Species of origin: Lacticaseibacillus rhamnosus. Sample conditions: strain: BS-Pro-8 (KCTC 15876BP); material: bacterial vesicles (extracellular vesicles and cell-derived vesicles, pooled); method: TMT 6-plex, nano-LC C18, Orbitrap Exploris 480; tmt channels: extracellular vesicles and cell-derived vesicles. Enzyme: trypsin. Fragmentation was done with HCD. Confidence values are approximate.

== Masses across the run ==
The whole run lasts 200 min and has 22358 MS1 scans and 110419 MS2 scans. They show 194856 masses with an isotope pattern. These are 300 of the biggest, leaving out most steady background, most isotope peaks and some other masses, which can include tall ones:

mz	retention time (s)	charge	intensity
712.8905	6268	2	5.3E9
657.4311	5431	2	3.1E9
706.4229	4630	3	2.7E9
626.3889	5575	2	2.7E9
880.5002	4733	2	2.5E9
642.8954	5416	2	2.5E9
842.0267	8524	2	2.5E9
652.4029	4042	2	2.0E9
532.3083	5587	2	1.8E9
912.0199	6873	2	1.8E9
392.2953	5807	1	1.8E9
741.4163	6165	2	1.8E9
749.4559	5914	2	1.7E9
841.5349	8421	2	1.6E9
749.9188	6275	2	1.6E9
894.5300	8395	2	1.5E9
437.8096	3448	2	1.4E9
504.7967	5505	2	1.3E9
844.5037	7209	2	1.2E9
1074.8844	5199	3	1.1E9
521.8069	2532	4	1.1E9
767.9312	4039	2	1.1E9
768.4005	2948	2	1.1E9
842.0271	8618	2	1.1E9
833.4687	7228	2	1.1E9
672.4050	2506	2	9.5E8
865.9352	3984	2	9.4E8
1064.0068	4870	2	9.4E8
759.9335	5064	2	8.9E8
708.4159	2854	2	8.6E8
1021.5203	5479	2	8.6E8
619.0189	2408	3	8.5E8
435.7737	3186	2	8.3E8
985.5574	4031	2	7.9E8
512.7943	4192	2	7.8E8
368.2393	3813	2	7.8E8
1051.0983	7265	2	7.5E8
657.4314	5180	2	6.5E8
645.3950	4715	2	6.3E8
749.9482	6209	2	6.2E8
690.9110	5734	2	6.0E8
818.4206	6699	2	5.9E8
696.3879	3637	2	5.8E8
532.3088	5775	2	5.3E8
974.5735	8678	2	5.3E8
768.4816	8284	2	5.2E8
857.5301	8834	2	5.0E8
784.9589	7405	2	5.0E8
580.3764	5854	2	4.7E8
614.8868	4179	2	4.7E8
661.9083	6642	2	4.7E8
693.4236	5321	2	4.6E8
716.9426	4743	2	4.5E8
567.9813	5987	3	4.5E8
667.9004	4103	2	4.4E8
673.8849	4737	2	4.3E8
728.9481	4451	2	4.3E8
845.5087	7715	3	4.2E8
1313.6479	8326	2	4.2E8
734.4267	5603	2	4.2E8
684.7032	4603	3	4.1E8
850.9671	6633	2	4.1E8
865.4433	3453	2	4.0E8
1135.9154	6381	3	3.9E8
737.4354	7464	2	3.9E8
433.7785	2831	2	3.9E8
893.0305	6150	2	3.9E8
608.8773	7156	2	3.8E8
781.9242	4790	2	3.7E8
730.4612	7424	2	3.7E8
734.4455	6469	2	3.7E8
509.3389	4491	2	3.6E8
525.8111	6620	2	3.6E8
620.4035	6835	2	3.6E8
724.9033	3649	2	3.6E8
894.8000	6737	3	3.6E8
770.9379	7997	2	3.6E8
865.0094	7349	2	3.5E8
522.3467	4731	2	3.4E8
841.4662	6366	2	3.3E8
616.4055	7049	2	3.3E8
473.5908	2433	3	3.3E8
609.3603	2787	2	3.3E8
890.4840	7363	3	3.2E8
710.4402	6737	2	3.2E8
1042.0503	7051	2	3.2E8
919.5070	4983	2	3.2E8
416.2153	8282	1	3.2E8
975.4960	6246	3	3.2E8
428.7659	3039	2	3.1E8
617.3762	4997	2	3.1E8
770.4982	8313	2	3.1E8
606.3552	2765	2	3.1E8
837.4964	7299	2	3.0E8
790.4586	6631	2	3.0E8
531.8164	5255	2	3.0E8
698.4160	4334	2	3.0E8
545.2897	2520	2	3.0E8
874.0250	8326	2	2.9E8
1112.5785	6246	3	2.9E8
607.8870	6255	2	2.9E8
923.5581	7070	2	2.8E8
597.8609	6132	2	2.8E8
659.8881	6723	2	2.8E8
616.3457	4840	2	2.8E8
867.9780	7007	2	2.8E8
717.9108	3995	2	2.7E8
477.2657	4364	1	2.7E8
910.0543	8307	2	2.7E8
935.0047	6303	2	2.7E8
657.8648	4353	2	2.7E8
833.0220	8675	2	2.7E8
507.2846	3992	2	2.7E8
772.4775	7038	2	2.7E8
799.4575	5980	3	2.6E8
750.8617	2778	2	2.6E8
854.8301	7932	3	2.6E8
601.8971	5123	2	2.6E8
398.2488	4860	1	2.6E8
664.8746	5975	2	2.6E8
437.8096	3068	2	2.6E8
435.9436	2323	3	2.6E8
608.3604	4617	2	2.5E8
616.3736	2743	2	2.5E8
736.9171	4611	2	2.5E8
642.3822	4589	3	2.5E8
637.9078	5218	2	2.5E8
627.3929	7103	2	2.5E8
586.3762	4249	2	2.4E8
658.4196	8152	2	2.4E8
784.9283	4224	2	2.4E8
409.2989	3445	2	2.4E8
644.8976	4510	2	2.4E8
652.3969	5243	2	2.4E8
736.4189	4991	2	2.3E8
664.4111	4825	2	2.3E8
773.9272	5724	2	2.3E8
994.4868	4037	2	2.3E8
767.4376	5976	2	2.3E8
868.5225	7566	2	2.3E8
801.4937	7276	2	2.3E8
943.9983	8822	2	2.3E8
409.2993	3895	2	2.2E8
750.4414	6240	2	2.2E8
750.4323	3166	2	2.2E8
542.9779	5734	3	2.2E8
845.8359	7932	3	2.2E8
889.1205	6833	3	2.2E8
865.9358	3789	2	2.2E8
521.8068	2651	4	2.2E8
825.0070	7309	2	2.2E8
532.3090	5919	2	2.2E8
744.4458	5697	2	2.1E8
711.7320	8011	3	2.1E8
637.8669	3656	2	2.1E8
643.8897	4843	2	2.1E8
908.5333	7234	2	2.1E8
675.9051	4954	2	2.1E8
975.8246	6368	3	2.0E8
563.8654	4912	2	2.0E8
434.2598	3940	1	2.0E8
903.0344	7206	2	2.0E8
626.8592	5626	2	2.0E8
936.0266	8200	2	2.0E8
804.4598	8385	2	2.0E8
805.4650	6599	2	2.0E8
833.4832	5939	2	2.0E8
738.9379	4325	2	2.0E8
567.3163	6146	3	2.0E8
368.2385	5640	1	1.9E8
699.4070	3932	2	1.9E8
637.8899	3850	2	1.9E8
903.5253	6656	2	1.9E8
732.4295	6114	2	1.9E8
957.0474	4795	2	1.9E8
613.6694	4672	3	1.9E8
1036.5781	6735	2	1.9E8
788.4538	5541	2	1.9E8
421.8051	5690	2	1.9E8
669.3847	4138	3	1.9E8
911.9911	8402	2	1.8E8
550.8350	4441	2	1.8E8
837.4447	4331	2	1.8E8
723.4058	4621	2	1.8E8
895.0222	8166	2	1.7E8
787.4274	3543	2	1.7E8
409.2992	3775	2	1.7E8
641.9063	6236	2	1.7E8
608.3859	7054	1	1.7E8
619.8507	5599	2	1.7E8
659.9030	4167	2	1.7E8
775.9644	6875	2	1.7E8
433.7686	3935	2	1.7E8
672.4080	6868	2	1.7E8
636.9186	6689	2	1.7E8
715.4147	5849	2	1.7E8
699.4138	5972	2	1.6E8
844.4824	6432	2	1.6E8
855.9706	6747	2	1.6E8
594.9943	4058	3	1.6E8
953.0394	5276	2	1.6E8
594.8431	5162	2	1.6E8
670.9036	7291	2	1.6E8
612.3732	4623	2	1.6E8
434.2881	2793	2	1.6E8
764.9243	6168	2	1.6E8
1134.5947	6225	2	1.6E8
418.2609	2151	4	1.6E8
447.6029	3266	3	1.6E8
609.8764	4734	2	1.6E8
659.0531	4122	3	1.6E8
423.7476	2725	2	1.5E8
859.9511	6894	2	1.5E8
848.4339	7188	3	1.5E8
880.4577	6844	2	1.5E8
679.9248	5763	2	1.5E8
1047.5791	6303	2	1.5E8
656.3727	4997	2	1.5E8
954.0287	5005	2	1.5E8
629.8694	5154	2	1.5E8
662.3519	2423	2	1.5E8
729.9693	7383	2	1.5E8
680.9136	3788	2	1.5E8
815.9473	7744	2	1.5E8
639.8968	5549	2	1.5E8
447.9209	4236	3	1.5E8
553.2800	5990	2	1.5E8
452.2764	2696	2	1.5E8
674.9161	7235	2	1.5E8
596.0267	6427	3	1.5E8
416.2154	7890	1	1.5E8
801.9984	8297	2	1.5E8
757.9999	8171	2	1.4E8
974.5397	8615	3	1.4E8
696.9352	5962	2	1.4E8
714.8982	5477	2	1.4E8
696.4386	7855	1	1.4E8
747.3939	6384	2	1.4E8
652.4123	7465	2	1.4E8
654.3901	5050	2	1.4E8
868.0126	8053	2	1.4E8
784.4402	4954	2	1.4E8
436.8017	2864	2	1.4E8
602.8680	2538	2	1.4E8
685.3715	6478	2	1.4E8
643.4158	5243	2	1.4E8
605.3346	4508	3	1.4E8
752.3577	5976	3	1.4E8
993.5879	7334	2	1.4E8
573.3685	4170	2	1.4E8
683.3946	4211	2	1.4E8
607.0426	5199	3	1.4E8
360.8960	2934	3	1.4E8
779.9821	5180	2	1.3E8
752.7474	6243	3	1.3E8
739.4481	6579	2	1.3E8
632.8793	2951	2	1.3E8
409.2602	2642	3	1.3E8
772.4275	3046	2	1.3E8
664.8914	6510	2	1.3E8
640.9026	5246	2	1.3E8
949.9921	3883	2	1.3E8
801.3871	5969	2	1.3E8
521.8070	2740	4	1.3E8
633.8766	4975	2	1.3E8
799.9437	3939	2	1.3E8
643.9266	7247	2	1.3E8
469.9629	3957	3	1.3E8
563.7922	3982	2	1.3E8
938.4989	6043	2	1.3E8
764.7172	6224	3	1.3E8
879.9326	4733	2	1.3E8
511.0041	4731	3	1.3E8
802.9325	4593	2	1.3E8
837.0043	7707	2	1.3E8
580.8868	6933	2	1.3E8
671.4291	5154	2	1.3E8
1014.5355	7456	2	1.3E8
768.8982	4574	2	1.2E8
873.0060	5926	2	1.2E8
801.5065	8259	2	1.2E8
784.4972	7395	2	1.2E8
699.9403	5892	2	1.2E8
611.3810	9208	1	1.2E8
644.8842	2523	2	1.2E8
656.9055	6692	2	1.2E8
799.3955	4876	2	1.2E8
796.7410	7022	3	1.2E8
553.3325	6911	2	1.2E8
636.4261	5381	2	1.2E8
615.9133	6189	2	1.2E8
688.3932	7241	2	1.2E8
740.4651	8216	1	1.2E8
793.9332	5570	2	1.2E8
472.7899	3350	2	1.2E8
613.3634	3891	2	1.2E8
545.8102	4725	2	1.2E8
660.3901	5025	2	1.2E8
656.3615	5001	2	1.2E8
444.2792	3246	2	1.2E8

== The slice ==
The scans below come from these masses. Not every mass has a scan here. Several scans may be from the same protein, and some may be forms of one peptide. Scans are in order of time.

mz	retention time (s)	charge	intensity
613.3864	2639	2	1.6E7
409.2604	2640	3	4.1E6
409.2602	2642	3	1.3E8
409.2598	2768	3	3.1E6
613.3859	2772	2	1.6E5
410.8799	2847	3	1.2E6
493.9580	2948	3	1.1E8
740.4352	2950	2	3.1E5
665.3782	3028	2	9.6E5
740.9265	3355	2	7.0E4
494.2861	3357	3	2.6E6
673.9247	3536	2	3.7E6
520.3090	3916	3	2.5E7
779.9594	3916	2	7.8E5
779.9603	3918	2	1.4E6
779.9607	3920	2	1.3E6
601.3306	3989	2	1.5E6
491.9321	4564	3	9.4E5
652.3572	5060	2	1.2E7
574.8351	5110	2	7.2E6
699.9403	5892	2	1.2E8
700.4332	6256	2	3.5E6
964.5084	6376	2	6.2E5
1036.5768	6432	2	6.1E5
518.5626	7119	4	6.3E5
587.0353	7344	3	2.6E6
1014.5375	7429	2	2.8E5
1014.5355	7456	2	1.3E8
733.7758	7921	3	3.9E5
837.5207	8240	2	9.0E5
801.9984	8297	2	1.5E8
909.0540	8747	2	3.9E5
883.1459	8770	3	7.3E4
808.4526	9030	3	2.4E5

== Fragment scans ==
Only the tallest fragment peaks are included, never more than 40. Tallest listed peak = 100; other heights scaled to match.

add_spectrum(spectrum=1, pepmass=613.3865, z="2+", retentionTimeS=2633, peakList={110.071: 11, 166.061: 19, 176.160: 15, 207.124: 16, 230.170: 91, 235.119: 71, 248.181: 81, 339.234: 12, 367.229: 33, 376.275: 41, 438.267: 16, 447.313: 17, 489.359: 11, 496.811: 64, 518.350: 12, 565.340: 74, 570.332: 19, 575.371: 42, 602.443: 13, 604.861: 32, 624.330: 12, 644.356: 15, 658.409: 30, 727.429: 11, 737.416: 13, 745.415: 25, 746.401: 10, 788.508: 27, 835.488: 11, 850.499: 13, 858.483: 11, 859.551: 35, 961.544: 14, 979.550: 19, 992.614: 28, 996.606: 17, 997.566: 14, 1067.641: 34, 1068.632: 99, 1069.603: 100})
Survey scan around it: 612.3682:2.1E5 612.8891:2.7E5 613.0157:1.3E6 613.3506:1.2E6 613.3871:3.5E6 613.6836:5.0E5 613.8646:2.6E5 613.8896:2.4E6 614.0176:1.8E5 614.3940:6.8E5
Candidate peptides:
#1 (tmt)-HAGELIK(tmt) (99%)
Peak labels: 110.071 -> immonium H; 230.170 -> cleaved tag; 339.234 -> a1; 367.229 -> b1; 376.275 -> y1; 438.267 -> b2; 489.359 -> y2; 602.443 -> y3; 624.330 -> b4; 737.416 -> b5; 788.508 -> y5; 850.499 -> b6; 859.551 -> y6

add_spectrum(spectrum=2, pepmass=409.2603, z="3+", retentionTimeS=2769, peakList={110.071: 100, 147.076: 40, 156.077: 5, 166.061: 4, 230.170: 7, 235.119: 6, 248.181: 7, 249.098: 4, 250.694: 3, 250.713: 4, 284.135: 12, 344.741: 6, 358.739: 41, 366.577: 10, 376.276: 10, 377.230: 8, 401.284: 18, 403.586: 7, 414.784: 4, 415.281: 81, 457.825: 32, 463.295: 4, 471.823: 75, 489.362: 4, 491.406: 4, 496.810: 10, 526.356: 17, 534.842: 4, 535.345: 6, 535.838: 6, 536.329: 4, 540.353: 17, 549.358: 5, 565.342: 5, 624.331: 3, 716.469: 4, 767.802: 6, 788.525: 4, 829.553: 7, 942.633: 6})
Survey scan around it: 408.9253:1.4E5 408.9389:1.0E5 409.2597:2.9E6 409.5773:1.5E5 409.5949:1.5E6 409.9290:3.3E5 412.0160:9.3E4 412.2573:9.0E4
The same neutral mass as scan 1, at another charge, but 2 min later. Shared peaks include that scan's b4, y1 and y2.
Candidate peptides:
#1 (tmt)-HAGELIK(tmt) (90%)
Peak labels: 110.071 -> immonium H; 230.170 -> cleaved tag; 376.276 -> y1; 403.586 -> parent-NH3^3+; 489.362 -> y2; 624.331 -> b4

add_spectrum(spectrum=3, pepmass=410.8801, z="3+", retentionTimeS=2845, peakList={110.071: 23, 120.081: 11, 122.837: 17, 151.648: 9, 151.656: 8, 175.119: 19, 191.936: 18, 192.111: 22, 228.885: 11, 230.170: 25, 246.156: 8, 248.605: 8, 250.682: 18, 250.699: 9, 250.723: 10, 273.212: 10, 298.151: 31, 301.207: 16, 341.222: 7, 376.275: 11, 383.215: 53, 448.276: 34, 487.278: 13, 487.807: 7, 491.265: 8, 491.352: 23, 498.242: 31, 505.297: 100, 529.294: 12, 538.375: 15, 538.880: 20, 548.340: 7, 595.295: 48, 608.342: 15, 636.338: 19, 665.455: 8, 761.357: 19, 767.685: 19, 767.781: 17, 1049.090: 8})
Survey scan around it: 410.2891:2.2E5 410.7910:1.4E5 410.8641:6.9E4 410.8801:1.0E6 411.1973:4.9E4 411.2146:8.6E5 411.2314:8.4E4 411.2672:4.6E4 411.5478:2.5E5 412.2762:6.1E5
Candidate peptides:
#1 (tmt)-AFGMPDHAR (99%)
Peak labels: 110.071 -> immonium H; 120.081 -> immonium F; 175.119 -> y1; 192.111 -> y3^2+; 230.170 -> cleaved tag; 246.156 -> y2; 273.212 -> a1; 298.151 -> y5^2+; 301.207 -> b1; 383.215 -> y3; 448.276 -> b2; 498.242 -> y4; 505.297 -> b3; 595.295 -> y5; 608.342 -> a4; 636.338 -> b4

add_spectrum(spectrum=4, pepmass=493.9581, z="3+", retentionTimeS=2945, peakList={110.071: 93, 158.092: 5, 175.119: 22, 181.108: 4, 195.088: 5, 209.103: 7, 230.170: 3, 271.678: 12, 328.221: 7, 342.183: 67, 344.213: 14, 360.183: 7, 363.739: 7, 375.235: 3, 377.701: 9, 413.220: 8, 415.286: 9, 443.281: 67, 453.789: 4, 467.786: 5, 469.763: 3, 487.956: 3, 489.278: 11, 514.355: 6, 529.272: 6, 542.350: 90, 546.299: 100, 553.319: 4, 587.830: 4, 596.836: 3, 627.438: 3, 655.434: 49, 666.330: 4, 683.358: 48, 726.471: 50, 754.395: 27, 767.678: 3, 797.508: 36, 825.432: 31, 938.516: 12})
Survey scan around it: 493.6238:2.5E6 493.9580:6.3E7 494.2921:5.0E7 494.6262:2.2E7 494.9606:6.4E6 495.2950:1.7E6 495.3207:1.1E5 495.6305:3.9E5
Candidate peptides:
#1 (tmt)-NVVIAAHGNSLR (99%)
Peak labels: 110.071 -> immonium H; 158.092 -> y1-NH3; 175.119 -> y1; 181.108 -> int AH-CO; 195.088 -> int HG; 209.103 -> int AH; 230.170 -> cleaved tag; 342.183 -> y6^2+; 344.213 -> b1; 375.235 -> y3; 377.701 -> y7^2+; 413.220 -> y8^2+; 415.286 -> a2; 443.281 -> b2; 467.786 -> b7^2+; 469.763 -> y9^2+; 487.956 -> parent-H2O^3+; 489.278 -> y4; 514.355 -> a3; 529.272 -> y5-NH3; 542.350 -> b3; 546.299 -> y5; 553.319 -> b9^2+; 587.830 -> b10-H2O^2+; 596.836 -> b10^2+; 627.438 -> a4; 655.434 -> b4; 666.330 -> y6-NH3; 683.358 -> y6; 726.471 -> b5; 754.395 -> y7; 797.508 -> b6; 825.432 -> y8; 938.516 -> y9

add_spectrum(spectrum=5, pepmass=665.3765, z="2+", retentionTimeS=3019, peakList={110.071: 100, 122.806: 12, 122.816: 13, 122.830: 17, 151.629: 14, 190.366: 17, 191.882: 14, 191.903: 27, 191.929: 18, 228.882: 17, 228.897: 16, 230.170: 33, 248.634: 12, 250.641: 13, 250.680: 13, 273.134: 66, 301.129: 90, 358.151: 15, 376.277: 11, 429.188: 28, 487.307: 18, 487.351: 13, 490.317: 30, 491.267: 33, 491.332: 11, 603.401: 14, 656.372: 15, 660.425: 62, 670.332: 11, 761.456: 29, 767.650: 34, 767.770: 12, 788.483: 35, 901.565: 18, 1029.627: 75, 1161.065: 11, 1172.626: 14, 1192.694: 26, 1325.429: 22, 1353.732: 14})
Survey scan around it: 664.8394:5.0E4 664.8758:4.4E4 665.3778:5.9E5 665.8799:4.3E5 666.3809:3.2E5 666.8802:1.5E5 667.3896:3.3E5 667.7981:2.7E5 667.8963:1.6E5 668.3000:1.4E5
Candidate peptides:
#1 HYGALQGLNK(tmt) (99%)
Peak labels: 110.071 -> immonium H; 230.170 -> cleaved tag; 273.134 -> a2; 301.129 -> b2; 358.151 -> b3; 376.277 -> y1; 429.188 -> b4; 490.317 -> y2; 603.401 -> y3; 656.372 -> parent-H2O^2+; 660.425 -> y4; 670.332 -> b6; 788.483 -> y5; 901.565 -> y6; 1029.627 -> y8; 1192.694 -> y9

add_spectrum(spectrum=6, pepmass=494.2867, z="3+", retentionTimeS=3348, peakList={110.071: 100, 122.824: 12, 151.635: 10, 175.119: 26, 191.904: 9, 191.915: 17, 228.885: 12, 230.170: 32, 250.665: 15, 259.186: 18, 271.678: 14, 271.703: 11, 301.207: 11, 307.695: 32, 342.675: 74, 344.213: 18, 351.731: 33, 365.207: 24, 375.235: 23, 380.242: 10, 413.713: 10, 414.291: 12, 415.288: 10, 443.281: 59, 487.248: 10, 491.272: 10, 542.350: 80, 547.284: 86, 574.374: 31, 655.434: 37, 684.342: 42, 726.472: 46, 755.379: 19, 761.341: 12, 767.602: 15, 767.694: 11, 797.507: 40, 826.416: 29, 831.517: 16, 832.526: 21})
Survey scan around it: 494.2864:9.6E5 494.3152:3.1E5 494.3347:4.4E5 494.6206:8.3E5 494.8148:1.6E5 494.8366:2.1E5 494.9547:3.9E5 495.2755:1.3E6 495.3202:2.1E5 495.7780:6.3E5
Against scan 4, the neutral mass is about 0.99 Da heavier. The peaks in common include that scan's b1, b2, b3, b4, b5, b6, y1 and y3. Shifted by that mass, divided by the ion's charge: scan 4's y5 to 547.284, y6 to 684.342, y6^2+ to 342.675, y7 to 755.379, y8 to 826.416.
Candidate peptides:
#1 (tmt)-NVVIAAHGN(deam)SLR (98%)
Peak labels: 110.071 -> immonium H; 175.119 -> y1; 230.170 -> cleaved tag; 342.675 -> y6^2+; 344.213 -> b1; 375.235 -> y3; 413.713 -> y8^2+; 415.288 -> a2; 443.281 -> b2; 542.350 -> b3; 547.284 -> y5; 655.434 -> b4; 684.342 -> y6; 726.472 -> b5; 755.379 -> y7; 797.507 -> b6; 826.416 -> y8

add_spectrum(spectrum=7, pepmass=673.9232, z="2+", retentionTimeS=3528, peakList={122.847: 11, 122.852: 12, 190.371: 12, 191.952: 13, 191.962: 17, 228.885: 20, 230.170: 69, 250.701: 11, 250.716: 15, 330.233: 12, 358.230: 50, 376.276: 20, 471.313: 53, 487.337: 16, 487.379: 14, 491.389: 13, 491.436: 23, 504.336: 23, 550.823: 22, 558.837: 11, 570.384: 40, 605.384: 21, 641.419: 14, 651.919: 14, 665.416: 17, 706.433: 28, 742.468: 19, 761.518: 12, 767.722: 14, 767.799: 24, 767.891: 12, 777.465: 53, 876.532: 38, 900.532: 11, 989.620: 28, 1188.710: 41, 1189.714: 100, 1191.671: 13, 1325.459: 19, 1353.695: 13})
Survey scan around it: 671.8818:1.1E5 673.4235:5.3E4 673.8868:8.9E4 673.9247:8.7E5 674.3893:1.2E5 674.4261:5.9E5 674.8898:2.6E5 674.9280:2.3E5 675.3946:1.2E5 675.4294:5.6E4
Candidate peptides:
#1 (tmt)-QIVATTGAK(tmt) (99%)
Peak labels: 230.170 -> cleaved tag; 330.233 -> a1; 358.230 -> b1; 376.276 -> y1; 471.313 -> b2; 504.336 -> y3; 570.384 -> b3; 605.384 -> y4; 641.419 -> b4; 665.416 -> parent-NH3^2+; 706.433 -> y5; 742.468 -> b5; 777.465 -> y6; 876.532 -> y7; 900.532 -> b7; 989.620 -> y8

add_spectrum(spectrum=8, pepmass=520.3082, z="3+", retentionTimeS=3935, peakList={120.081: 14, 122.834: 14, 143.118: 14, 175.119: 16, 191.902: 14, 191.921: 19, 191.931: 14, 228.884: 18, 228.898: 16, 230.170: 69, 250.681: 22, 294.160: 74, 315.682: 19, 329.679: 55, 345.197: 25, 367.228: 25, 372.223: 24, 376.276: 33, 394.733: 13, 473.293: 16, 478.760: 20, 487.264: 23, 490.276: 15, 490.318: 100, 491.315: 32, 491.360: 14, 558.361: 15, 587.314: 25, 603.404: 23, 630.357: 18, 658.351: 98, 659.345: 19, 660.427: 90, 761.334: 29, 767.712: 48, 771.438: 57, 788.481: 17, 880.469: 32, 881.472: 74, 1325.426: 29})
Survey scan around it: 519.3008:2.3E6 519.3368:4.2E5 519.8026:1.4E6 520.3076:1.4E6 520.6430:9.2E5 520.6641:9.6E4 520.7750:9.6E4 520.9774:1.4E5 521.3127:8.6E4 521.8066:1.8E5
Relative to scan 5, the neutral mass is about 229.16 Da heavier. The peaks in common include that scan's y1, y2, y3, y4 and y5. Moved by the same mass: that scan's b3 to 587.314, b4 to 658.351.
Candidate peptides:
#1 (tmt)-HYGALQGLNK(tmt) (99%)
Peak labels: 230.170 -> cleaved tag; 294.160 -> b3^2+; 329.679 -> b4^2+; 367.228 -> b1; 376.276 -> y1; 473.293 -> y2-NH3; 478.760 -> b7^2+; 490.318 -> y2; 587.314 -> b3; 603.404 -> y3; 630.357 -> a4; 658.351 -> b4; 660.427 -> y4; 771.438 -> b5; 788.481 -> y5

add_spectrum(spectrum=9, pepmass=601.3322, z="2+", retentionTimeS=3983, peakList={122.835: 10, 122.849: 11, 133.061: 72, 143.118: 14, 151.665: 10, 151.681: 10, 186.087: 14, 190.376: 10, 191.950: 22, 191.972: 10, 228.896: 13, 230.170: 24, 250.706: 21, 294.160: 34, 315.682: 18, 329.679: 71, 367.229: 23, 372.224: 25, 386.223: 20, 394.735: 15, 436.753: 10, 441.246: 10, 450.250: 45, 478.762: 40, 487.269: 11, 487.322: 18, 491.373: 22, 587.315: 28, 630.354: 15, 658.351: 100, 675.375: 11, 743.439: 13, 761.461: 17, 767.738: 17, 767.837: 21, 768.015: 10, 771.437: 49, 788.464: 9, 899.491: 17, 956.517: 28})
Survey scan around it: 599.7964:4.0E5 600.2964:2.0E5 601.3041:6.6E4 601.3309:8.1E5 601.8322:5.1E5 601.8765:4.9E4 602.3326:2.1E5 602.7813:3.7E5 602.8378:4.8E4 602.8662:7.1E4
Relative to scan 8, this peptide measures about 357.25 Da lighter. Shared peaks include scan 8's b1, b3, b4, b4^2+, b5 and b7^2+. Moved by the same mass: scan 8's y2 to 133.061 (y1 here).
Candidate peptides:
#1 (tmt)-HYGALQGLN (99%)
Peak labels: 133.061 -> y1; 186.087 -> int QG; 230.170 -> cleaved tag; 329.679 -> b4^2+; 367.229 -> b1; 386.223 -> b5^2+; 441.246 -> b6-H2O^2+; 450.250 -> b6^2+; 478.762 -> b7^2+; 587.315 -> b3; 630.354 -> a4; 658.351 -> b4; 743.439 -> a5; 771.437 -> b5; 899.491 -> b6; 956.517 -> b7

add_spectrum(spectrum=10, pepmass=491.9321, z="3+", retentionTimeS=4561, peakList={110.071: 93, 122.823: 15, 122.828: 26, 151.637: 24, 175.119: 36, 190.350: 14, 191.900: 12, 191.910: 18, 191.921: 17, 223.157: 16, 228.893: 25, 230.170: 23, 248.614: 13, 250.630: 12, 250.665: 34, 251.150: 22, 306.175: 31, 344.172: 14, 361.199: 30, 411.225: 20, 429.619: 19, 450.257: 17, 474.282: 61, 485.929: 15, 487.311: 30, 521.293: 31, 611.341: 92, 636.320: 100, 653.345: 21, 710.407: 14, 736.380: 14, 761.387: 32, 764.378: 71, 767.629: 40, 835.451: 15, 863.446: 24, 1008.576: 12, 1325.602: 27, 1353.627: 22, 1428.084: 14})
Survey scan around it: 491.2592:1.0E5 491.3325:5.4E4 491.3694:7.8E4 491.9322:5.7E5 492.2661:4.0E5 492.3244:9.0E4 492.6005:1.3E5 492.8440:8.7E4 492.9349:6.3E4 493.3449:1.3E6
Candidate peptides:
#1 (tmt)-YGADQVHIWR (99%)
Peak labels: 110.071 -> immonium H; 175.119 -> y1; 223.157 -> int HI-CO; 230.170 -> cleaved tag; 251.150 -> int HI; 306.175 -> y4^2+; 344.172 -> y2-NH3; 361.199 -> y2; 411.225 -> y6-NH3^2+; 450.257 -> b2; 474.282 -> y3; 485.929 -> parent-H2O^3+; 521.293 -> b3; 611.341 -> y4; 636.320 -> b4; 710.407 -> y5; 736.380 -> a5; 764.378 -> b5; 835.451 -> a6; 863.446 -> b6

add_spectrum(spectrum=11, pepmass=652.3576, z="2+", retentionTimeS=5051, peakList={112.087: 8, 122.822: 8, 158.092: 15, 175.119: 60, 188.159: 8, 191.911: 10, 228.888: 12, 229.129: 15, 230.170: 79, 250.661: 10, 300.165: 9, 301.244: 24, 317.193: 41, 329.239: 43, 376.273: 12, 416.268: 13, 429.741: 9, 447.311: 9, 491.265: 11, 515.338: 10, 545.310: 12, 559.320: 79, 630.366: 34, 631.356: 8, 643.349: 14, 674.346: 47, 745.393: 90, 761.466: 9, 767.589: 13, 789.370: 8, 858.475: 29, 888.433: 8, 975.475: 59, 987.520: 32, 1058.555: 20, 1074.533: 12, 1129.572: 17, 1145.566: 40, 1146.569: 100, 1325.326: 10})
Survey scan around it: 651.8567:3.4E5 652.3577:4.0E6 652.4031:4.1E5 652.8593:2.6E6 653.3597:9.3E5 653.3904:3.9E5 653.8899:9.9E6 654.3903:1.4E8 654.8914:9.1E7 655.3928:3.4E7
Candidate peptides:
#1 (tmt)-VSVDDLEAAR (99%)
Peak labels: 112.087 -> immonium R-NH3; 158.092 -> y1-NH3; 175.119 -> y1; 229.129 -> y2-NH3; 230.170 -> cleaved tag; 300.165 -> y3-NH3; 301.244 -> a1; 317.193 -> y3; 329.239 -> b1; 416.268 -> b2; 515.338 -> b3; 559.320 -> y5; 630.366 -> b4; 643.349 -> parent-H2O^2+; 674.346 -> y6; 745.393 -> b5; 789.370 -> y7; 858.475 -> b6; 975.475 -> y9; 987.520 -> b7; 1058.555 -> b8

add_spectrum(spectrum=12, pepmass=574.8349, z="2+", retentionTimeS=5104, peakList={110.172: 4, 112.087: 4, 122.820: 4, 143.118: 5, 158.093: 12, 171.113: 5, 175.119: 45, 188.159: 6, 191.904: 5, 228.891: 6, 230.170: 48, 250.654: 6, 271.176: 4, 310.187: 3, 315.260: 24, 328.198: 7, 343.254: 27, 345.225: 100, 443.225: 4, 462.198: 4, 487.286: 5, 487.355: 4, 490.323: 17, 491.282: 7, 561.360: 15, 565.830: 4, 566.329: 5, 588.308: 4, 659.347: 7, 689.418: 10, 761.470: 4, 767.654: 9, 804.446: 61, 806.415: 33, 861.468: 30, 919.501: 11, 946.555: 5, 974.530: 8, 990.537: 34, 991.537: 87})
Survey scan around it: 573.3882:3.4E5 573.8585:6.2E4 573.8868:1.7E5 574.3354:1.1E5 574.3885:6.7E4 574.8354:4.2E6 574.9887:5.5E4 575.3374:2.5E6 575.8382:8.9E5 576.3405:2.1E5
Candidate peptides:
#1 (tmt)-IFAQDGIR (99%)
Peak labels: 112.087 -> immonium R-NH3; 143.118 -> int GI-CO; 158.093 -> y1-NH3; 171.113 -> int GI; 175.119 -> y1; 230.170 -> cleaved tag; 271.176 -> y2-NH3; 315.260 -> a1; 328.198 -> y3-NH3; 343.254 -> b1; 345.225 -> y3; 443.225 -> y4-NH3; 462.198 -> int FAQD; 490.323 -> b2; 561.360 -> b3; 565.830 -> parent-H2O^2+; 566.329 -> parent-H2O^2+ 13C; 588.308 -> y5; 659.347 -> y6; 689.418 -> b4; 804.446 -> b5; 806.415 -> y7; 861.468 -> b6

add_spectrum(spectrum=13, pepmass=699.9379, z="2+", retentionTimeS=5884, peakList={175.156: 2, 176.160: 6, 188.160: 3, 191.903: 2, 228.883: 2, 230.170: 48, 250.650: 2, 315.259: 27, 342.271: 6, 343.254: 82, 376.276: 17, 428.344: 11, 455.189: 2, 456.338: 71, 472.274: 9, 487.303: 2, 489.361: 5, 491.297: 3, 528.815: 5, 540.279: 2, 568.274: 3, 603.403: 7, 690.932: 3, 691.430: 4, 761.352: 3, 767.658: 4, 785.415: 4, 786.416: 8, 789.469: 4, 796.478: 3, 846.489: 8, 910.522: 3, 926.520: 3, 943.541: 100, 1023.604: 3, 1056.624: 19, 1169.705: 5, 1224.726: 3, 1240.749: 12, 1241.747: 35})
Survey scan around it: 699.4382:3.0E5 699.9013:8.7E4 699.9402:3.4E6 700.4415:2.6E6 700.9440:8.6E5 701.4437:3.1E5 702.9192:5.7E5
Candidate peptides:
#1 (tmt)-IIPGGENLK(tmt) (99%)
Peak labels: 230.170 -> cleaved tag; 315.259 -> a1; 343.254 -> b1; 376.276 -> y1; 428.344 -> a2; 455.189 -> int PGGEN; 456.338 -> b2; 472.274 -> y7^2+; 489.361 -> y2; 528.815 -> y8^2+; 568.274 -> int PGGENL; 603.403 -> y3; 690.932 -> parent-H2O^2+; 691.430 -> parent-NH3^2+; 789.469 -> y5; 796.478 -> b6; 846.489 -> y6; 910.522 -> b7; 926.520 -> y7-NH3; 943.541 -> y7; 1023.604 -> b8; 1056.624 -> y8

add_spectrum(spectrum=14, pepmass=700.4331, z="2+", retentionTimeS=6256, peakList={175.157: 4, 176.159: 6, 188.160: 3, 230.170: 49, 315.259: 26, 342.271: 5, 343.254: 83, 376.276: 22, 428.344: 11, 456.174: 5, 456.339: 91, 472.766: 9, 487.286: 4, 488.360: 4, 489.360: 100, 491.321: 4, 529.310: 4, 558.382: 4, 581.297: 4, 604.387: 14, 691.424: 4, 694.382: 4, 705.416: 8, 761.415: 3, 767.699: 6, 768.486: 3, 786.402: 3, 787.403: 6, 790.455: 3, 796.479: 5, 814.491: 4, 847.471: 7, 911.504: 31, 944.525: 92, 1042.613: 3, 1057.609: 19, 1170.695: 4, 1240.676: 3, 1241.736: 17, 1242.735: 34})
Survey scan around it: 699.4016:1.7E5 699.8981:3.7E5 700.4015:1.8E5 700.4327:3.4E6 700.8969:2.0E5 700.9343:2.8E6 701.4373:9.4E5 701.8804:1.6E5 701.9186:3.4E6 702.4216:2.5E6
Compared with scan 13, this peptide measures about 0.99 Da heavier. Shared peaks include scan 13's b1, b2, b6, y1 and y2. Moved by the same mass: that scan's b7 to 911.504, y3 to 604.387, y5 to 790.455, y6 to 847.471, y7 to 944.525.
Candidate peptides:
#1 (tmt)-IIPGGEN(deam)LK(tmt) (99%)
Peak labels: 230.170 -> cleaved tag; 315.259 -> a1; 343.254 -> b1; 376.276 -> y1; 428.344 -> a2; 456.174 -> int PGGEN(deam); 456.339 -> b2; 472.766 -> y7^2+; 489.360 -> y2; 529.310 -> y8^2+; 604.387 -> y3; 691.424 -> parent-H2O^2+; 768.486 -> a6; 790.455 -> y5; 796.479 -> b6; 847.471 -> y6; 911.504 -> b7; 944.525 -> y7; 1057.609 -> y8

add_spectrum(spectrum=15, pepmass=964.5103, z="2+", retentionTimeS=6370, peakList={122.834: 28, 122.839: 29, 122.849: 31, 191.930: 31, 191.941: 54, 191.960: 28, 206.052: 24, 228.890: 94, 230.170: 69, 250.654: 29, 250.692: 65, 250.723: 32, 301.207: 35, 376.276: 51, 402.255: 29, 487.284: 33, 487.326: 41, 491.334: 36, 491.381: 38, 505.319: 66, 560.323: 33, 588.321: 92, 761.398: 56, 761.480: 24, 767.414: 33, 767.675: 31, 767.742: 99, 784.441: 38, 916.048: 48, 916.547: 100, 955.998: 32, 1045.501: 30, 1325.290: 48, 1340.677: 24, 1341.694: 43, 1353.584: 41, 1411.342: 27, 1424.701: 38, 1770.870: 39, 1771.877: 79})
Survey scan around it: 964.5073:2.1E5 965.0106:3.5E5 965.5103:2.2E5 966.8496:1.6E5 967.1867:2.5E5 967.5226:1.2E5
Candidate peptides:
#1 (tmt)-ATGEPVVYDFDEK(tmt) (99%)
Peak labels: 230.170 -> cleaved tag; 301.207 -> b1; 376.276 -> y1; 402.255 -> b2; 505.319 -> y2; 560.323 -> a4; 588.321 -> b4; 767.414 -> y4; 784.441 -> b6; 955.998 -> parent-NH3^2+; 1045.501 -> y6

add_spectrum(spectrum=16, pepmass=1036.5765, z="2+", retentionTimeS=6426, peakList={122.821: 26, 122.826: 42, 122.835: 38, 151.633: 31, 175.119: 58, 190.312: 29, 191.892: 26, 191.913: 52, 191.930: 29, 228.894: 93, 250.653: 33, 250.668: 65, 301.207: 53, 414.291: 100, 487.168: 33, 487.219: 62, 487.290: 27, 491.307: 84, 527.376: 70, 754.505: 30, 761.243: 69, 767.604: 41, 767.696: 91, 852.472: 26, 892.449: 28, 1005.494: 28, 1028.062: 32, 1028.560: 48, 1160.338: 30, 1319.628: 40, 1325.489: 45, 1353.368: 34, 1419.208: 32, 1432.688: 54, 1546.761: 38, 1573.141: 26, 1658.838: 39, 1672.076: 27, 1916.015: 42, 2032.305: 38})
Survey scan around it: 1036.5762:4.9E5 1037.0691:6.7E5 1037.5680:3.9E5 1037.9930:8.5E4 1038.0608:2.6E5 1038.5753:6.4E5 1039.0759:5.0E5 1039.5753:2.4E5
Candidate peptides:
#1 (tmt)-ALIINSPQNPSGVVYDR (90%)
Peak labels: 175.119 -> y1; 301.207 -> b1; 414.291 -> b2; 527.376 -> b3; 754.505 -> b5; 892.449 -> y8; 1028.062 -> parent-NH3^2+; 1028.560 -> parent-NH3^2+ 13C; 1432.688 -> y13; 1658.838 -> y15

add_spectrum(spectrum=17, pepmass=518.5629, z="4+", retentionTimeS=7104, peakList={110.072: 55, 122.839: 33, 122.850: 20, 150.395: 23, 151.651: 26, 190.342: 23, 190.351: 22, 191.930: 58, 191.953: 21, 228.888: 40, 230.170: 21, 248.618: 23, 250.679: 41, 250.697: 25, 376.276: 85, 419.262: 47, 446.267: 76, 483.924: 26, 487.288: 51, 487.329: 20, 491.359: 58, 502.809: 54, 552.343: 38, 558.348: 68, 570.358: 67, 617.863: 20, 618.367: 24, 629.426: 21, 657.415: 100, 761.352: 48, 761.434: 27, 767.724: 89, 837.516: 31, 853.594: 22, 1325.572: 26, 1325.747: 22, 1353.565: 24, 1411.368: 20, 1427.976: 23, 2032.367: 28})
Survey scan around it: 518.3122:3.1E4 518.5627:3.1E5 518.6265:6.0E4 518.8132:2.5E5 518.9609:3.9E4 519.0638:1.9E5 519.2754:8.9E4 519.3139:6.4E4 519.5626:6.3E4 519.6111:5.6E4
Candidate peptides:
#1 (tmt)-LASGVPHLVMPAVGHK(tmt) (99%)
Peak labels: 110.072 -> immonium H; 230.170 -> cleaved tag; 376.276 -> y1; 419.262 -> y6^2+; 446.267 -> b7^2+; 502.809 -> b8^2+; 552.343 -> b9^2+; 558.348 -> b4; 570.358 -> y3; 617.863 -> b10^2+; 618.367 -> b10^2+ 13C; 657.415 -> b5; 837.516 -> y6

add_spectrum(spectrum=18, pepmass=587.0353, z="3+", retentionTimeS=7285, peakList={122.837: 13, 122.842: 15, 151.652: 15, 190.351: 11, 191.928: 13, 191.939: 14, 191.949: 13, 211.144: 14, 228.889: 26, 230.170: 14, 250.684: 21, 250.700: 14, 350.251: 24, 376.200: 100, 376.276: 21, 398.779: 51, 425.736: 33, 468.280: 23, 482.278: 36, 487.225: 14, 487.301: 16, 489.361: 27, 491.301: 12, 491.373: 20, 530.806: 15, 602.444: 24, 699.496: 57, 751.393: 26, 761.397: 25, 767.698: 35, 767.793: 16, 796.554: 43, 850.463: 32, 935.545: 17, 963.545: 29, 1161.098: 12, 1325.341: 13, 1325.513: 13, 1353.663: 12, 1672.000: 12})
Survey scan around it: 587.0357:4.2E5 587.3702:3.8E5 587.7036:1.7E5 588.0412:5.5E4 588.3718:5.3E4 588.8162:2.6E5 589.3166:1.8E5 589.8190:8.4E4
Candidate peptides:
#1 (tmt)-RSYDVLPPLLK(tmt) (99%)
Peak labels: 211.144 -> int LP; 230.170 -> cleaved tag; 350.251 -> y4^2+; 376.200 -> b4^2+; 376.276 -> y1; 398.779 -> y5^2+; 425.736 -> b5^2+; 482.278 -> b6^2+; 489.361 -> y2; 530.806 -> b7^2+; 602.444 -> y3; 699.496 -> y4; 751.393 -> b4; 796.554 -> y5; 850.463 -> b5; 963.545 -> b6

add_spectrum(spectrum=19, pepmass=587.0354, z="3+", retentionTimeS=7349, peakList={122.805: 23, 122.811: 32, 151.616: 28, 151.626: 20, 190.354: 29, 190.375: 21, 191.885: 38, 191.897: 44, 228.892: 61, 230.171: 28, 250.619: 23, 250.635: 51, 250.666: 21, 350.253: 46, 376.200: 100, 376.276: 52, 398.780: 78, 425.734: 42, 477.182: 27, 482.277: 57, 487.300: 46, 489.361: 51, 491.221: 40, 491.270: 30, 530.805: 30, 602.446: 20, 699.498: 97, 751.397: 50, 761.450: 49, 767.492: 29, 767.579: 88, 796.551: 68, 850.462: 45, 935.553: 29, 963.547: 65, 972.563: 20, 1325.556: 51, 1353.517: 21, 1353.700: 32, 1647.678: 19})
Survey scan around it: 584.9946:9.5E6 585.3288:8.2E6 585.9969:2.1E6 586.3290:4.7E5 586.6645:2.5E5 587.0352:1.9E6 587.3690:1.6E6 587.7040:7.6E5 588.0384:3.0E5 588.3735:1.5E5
Same precursor as scan 18. Shared peaks include scan 18's b7^2+, y1, y2, y3, y4, y4^2+, y5 and y5^2+.
Candidate peptides:
#1 (tmt)-RSYDVLPPLLK(tmt) (99%)
Peak labels: 230.171 -> cleaved tag; 350.253 -> y4^2+; 376.200 -> b4^2+; 376.276 -> y1; 398.780 -> y5^2+; 425.734 -> b5^2+; 482.277 -> b6^2+; 489.361 -> y2; 530.805 -> b7^2+; 602.446 -> y3; 699.498 -> y4; 751.397 -> b4; 796.551 -> y5; 850.462 -> b5; 935.553 -> a6; 963.547 -> b6

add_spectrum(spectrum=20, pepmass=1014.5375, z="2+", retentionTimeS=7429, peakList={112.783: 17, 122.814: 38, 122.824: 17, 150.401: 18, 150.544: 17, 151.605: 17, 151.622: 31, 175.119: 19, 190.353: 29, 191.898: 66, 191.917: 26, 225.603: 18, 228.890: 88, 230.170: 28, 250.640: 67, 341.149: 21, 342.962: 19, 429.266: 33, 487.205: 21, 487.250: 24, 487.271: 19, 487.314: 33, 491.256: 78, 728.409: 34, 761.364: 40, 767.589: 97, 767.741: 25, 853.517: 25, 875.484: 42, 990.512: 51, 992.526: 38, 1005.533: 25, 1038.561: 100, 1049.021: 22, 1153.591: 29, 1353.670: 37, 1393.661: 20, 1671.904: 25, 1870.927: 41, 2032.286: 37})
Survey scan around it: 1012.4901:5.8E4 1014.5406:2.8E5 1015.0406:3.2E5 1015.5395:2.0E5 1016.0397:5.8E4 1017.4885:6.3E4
Candidate peptides:
#1 (tmt)-QAGLEFDQAYTSVLTR (90%)
Peak labels: 175.119 -> y1; 230.170 -> cleaved tag; 429.266 -> b2; 728.409 -> b5; 875.484 -> b6; 990.512 -> b7; 1005.533 -> parent-H2O^2+; 1038.561 -> y9; 1153.591 -> y10

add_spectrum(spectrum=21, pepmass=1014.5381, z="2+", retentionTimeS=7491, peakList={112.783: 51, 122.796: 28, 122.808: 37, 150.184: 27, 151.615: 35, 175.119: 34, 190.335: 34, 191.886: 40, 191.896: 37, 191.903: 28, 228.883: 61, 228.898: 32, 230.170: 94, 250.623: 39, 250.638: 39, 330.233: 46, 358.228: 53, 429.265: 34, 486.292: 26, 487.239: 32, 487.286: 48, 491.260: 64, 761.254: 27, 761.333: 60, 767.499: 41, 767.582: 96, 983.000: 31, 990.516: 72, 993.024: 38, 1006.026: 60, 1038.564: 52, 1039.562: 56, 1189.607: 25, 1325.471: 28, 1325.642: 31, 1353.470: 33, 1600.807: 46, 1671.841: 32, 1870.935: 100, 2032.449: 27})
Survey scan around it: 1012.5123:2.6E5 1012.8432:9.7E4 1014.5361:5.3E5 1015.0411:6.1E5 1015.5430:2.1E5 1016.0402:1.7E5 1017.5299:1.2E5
Same precursor as scan 20. Recurring here: scan 20's b2, b7, y1 and y9.
Candidate peptides:
#1 (tmt)-QAGLEFDQAYTSVLTR (90%)
Peak labels: 175.119 -> y1; 230.170 -> cleaved tag; 330.233 -> a1; 358.228 -> b1; 429.265 -> b2; 486.292 -> b3; 990.516 -> b7; 1006.026 -> parent-NH3^2+; 1038.564 -> y9; 1039.562 -> y9 13C; 1189.607 -> b9

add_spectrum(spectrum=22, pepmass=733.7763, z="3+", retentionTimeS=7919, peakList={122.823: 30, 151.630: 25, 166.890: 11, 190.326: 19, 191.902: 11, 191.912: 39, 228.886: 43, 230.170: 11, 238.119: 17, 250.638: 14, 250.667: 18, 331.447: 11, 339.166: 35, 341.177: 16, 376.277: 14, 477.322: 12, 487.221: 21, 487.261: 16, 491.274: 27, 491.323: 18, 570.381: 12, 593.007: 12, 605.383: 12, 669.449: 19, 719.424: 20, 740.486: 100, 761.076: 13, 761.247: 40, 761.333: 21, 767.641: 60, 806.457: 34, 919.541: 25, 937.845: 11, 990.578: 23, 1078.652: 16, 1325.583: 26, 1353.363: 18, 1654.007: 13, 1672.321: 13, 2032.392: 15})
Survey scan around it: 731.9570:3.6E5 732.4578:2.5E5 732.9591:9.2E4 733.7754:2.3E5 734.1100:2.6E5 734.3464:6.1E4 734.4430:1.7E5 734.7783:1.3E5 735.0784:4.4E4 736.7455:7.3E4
Candidate peptides:
#1 (tmt)-ILNVAPSATLALSNQTK(tmt) (99%)
Peak labels: 230.170 -> cleaved tag; 376.277 -> y1; 477.322 -> y2; 570.381 -> b3; 605.383 -> y3; 669.449 -> b4; 719.424 -> y4; 740.486 -> b5; 806.457 -> y5; 919.541 -> y6; 990.578 -> y7; 1078.652 -> b9-H2O

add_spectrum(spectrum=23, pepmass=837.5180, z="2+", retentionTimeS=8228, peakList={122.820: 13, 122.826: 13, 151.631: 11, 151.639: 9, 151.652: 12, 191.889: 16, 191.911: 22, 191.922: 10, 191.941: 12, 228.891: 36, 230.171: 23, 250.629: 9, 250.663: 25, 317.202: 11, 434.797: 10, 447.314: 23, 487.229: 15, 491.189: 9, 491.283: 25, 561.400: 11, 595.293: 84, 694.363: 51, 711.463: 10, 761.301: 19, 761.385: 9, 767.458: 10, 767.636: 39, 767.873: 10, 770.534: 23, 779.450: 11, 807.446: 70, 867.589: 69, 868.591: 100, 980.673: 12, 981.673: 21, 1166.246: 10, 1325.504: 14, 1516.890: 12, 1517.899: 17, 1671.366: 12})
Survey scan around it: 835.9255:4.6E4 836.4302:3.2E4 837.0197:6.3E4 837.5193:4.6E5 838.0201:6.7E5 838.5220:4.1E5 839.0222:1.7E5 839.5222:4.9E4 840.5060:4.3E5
Candidate peptides:
#1 (tmt)-SYDVLPPLLK(tmt)A (99%)
Peak labels: 230.171 -> cleaved tag; 317.202 -> b1; 447.314 -> y2; 595.293 -> b3; 694.363 -> b4; 770.534 -> y5; 779.450 -> a5; 807.446 -> b5; 867.589 -> y6; 980.673 -> y7

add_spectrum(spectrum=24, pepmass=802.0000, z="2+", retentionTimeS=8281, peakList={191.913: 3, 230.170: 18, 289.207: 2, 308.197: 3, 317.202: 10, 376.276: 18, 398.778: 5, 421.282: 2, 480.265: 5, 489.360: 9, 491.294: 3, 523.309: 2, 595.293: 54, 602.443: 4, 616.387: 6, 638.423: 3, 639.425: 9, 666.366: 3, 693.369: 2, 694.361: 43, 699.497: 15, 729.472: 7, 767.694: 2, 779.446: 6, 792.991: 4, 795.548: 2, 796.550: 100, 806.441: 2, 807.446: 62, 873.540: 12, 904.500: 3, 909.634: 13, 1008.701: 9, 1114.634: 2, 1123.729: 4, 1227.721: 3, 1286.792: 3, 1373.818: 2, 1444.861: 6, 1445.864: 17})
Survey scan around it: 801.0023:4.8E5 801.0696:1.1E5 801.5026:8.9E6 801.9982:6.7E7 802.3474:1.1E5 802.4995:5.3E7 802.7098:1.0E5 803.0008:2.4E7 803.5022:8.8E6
Against scan 23, this peptide measures about 71.04 Da lighter. The peaks in common include scan 23's b1, b3, b4 and b5. Shifted by that mass: scan 23's y2 to 376.276 (y1 here), y5 to 699.497 (y4 here), y6 to 796.550 (y5 here), y7 to 909.634 (y6 here).
Candidate peptides:
#1 (tmt)-SYDVLPPLLK(tmt) (99%)
Peak labels: 230.170 -> cleaved tag; 289.207 -> a1; 308.197 -> int LPP; 317.202 -> b1; 376.276 -> y1; 398.778 -> y5^2+; 421.282 -> int LPPL; 480.265 -> b2; 489.360 -> y2; 595.293 -> b3; 602.443 -> y3; 666.366 -> a4; 694.361 -> b4; 699.497 -> y4; 779.446 -> a5; 792.991 -> parent-H2O^2+; 796.550 -> y5; 807.446 -> b5; 904.500 -> b6; 909.634 -> y6; 1008.701 -> y7; 1114.634 -> b8; 1123.729 -> y8; 1227.721 -> b9; 1286.792 -> y9

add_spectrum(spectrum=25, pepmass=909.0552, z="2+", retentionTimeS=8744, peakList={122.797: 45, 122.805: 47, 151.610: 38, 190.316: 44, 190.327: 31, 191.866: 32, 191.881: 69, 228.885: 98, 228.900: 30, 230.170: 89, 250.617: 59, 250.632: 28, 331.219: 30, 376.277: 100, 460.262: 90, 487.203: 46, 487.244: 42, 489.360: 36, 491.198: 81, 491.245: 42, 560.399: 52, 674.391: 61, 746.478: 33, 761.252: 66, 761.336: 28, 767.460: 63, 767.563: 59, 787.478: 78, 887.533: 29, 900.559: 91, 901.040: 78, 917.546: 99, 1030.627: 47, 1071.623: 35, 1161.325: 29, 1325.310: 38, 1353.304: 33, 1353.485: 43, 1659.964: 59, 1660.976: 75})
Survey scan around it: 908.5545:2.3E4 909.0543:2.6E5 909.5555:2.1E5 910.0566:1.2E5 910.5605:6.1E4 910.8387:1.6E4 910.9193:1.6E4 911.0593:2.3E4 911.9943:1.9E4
Candidate peptides:
#1 (tmt)-TELTLIGNWALK(tmt) (99%)
Peak labels: 230.170 -> cleaved tag; 331.219 -> b1; 376.277 -> y1; 460.262 -> b2; 489.360 -> y2; 560.399 -> y3; 674.391 -> b4; 746.478 -> y4; 787.478 -> b5; 900.559 -> b6; 917.546 -> y6; 1030.627 -> y7; 1071.623 -> b8

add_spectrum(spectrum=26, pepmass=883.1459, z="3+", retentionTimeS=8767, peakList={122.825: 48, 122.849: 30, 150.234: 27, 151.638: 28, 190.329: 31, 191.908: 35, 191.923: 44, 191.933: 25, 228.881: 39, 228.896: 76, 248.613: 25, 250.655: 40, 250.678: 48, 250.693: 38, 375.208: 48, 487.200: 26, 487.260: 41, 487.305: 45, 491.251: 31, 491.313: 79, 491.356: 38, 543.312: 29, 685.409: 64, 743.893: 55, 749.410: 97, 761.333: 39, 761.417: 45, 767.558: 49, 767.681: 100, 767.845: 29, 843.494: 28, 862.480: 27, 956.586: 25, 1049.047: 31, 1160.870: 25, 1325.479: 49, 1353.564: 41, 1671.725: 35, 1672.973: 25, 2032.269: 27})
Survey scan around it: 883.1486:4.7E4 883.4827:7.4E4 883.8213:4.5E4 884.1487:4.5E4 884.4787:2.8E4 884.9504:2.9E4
Candidate peptides:
#1 (tmt)-TLHYVLEESGQLWIPEM(ox)K(tmt) (90%)
Peak labels: 375.208 -> y4^2+; 543.312 -> b7^2+; 685.409 -> y4-CH4SO; 743.893 -> b11^2+; 749.410 -> y4; 843.494 -> b5; 956.586 -> b6

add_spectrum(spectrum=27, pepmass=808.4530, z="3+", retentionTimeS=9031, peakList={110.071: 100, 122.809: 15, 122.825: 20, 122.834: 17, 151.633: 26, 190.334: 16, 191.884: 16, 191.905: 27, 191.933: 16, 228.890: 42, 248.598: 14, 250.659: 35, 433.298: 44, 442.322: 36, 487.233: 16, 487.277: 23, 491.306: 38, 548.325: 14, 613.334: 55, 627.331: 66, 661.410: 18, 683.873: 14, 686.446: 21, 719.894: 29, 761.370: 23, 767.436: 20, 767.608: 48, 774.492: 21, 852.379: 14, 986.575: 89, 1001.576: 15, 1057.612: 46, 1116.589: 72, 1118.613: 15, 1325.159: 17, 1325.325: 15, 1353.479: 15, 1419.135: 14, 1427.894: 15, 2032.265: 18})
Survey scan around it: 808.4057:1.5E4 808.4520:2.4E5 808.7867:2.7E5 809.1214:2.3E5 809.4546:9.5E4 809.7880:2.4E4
Candidate peptides:
#1 (tmt)-VIPFWEDHIAPDLLDGK(tmt) (99%)
Peak labels: 110.071 -> immonium H; 433.298 -> y2; 442.322 -> b2; 548.325 -> y3; 627.331 -> b8^2+; 661.410 -> y4; 683.873 -> b9^2+; 686.446 -> b4; 774.492 -> y5; 986.575 -> y7; 1001.576 -> b6; 1057.612 -> y8; 1116.589 -> b7

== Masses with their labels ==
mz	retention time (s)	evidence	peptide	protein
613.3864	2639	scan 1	(tmt)-HAGELIK(tmt)	gpmA
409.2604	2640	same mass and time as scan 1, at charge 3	(tmt)-HAGELIK(tmt)	gpmA
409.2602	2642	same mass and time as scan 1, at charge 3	(tmt)-HAGELIK(tmt)	gpmA
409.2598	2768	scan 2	(tmt)-HAGELIK(tmt)	gpmA
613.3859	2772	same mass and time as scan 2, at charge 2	(tmt)-HAGELIK(tmt)	gpmA
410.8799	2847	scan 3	(tmt)-AFGMPDHAR	Aminotransferase (A0A179W922)
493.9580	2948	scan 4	(tmt)-NVVIAAHGNSLR	gpmA
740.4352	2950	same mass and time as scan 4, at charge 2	(tmt)-NVVIAAHGNSLR	gpmA
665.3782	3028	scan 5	HYGALQGLNK(tmt)	gpmA
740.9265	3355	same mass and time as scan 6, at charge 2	(tmt)-NVVIAAHGN(deam)SLR	gpmA
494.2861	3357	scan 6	(tmt)-NVVIAAHGN(deam)SLR	gpmA
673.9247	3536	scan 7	(tmt)-QIVATTGAK(tmt)	Aminotransferase (A0A179W922)
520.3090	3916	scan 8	(tmt)-HYGALQGLNK(tmt)	gpmA
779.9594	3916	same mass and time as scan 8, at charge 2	(tmt)-HYGALQGLNK(tmt)	gpmA
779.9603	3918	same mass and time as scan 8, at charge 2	(tmt)-HYGALQGLNK(tmt)	gpmA
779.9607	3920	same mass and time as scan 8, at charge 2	(tmt)-HYGALQGLNK(tmt)	gpmA
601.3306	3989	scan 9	(tmt)-HYGALQGLN	gpmA
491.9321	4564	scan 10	(tmt)-YGADQVHIWR	gpmA
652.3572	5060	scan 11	(tmt)-VSVDDLEAAR	Aminotransferase (A0A179W922)
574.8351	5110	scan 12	(tmt)-IFAQDGIR	Aminotransferase (A0A179W922)
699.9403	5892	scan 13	(tmt)-IIPGGENLK(tmt)	gpmA
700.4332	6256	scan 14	(tmt)-IIPGGEN(deam)LK(tmt)	gpmA
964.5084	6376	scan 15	(tmt)-ATGEPVVYDFDEK(tmt)	gpmA
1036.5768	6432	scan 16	(tmt)-ALIINSPQNPSGVVYDR	Aminotransferase (A0A179W922)
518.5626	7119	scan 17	(tmt)-LASGVPHLVMPAVGHK(tmt)	Aminotransferase (A0A179W922)
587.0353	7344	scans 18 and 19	(tmt)-RSYDVLPPLLK(tmt)	gpmA
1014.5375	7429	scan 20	(tmt)-QAGLEFDQAYTSVLTR	gpmA
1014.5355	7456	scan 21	(tmt)-QAGLEFDQAYTSVLTR	gpmA
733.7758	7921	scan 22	(tmt)-ILNVAPSATLALSNQTK(tmt)	Aminotransferase (A0A179W922)
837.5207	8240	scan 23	(tmt)-SYDVLPPLLK(tmt)A	gpmA
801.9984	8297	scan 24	(tmt)-SYDVLPPLLK(tmt)	gpmA
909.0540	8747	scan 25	(tmt)-TELTLIGNWALK(tmt)	Aminotransferase (A0A179W922)
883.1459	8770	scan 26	(tmt)-TLHYVLEESGQLWIPEM(ox)K(tmt)	gpmA
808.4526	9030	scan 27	(tmt)-VIPFWEDHIAPDLLDGK(tmt)	gpmA

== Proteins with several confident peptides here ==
- Scans 1, 2, 4, 5, 6, 8, 9, 10, 13, 14, 15, 18, 19, 20, 21, 23, 24, 26 and 27: 13 peptides of 2,3-bisphosphoglycerate-dependent phosphoglycerate mutase (gpmA, A0A2A5L7N8). These scans cover residues 38-60, 64-81, 89-98, 105-126, 145-153, 159-187 and 207-219 of its 229 residues.
- Scans 3, 7, 11, 12, 16, 17, 22 and 25: 8 peptides of Aminotransferase (BWR10_07155, A0A179W922). These scans cover residues 7-23, 81-88, 93-101, 134-159, 165-193 and 360-368 of its 391 residues.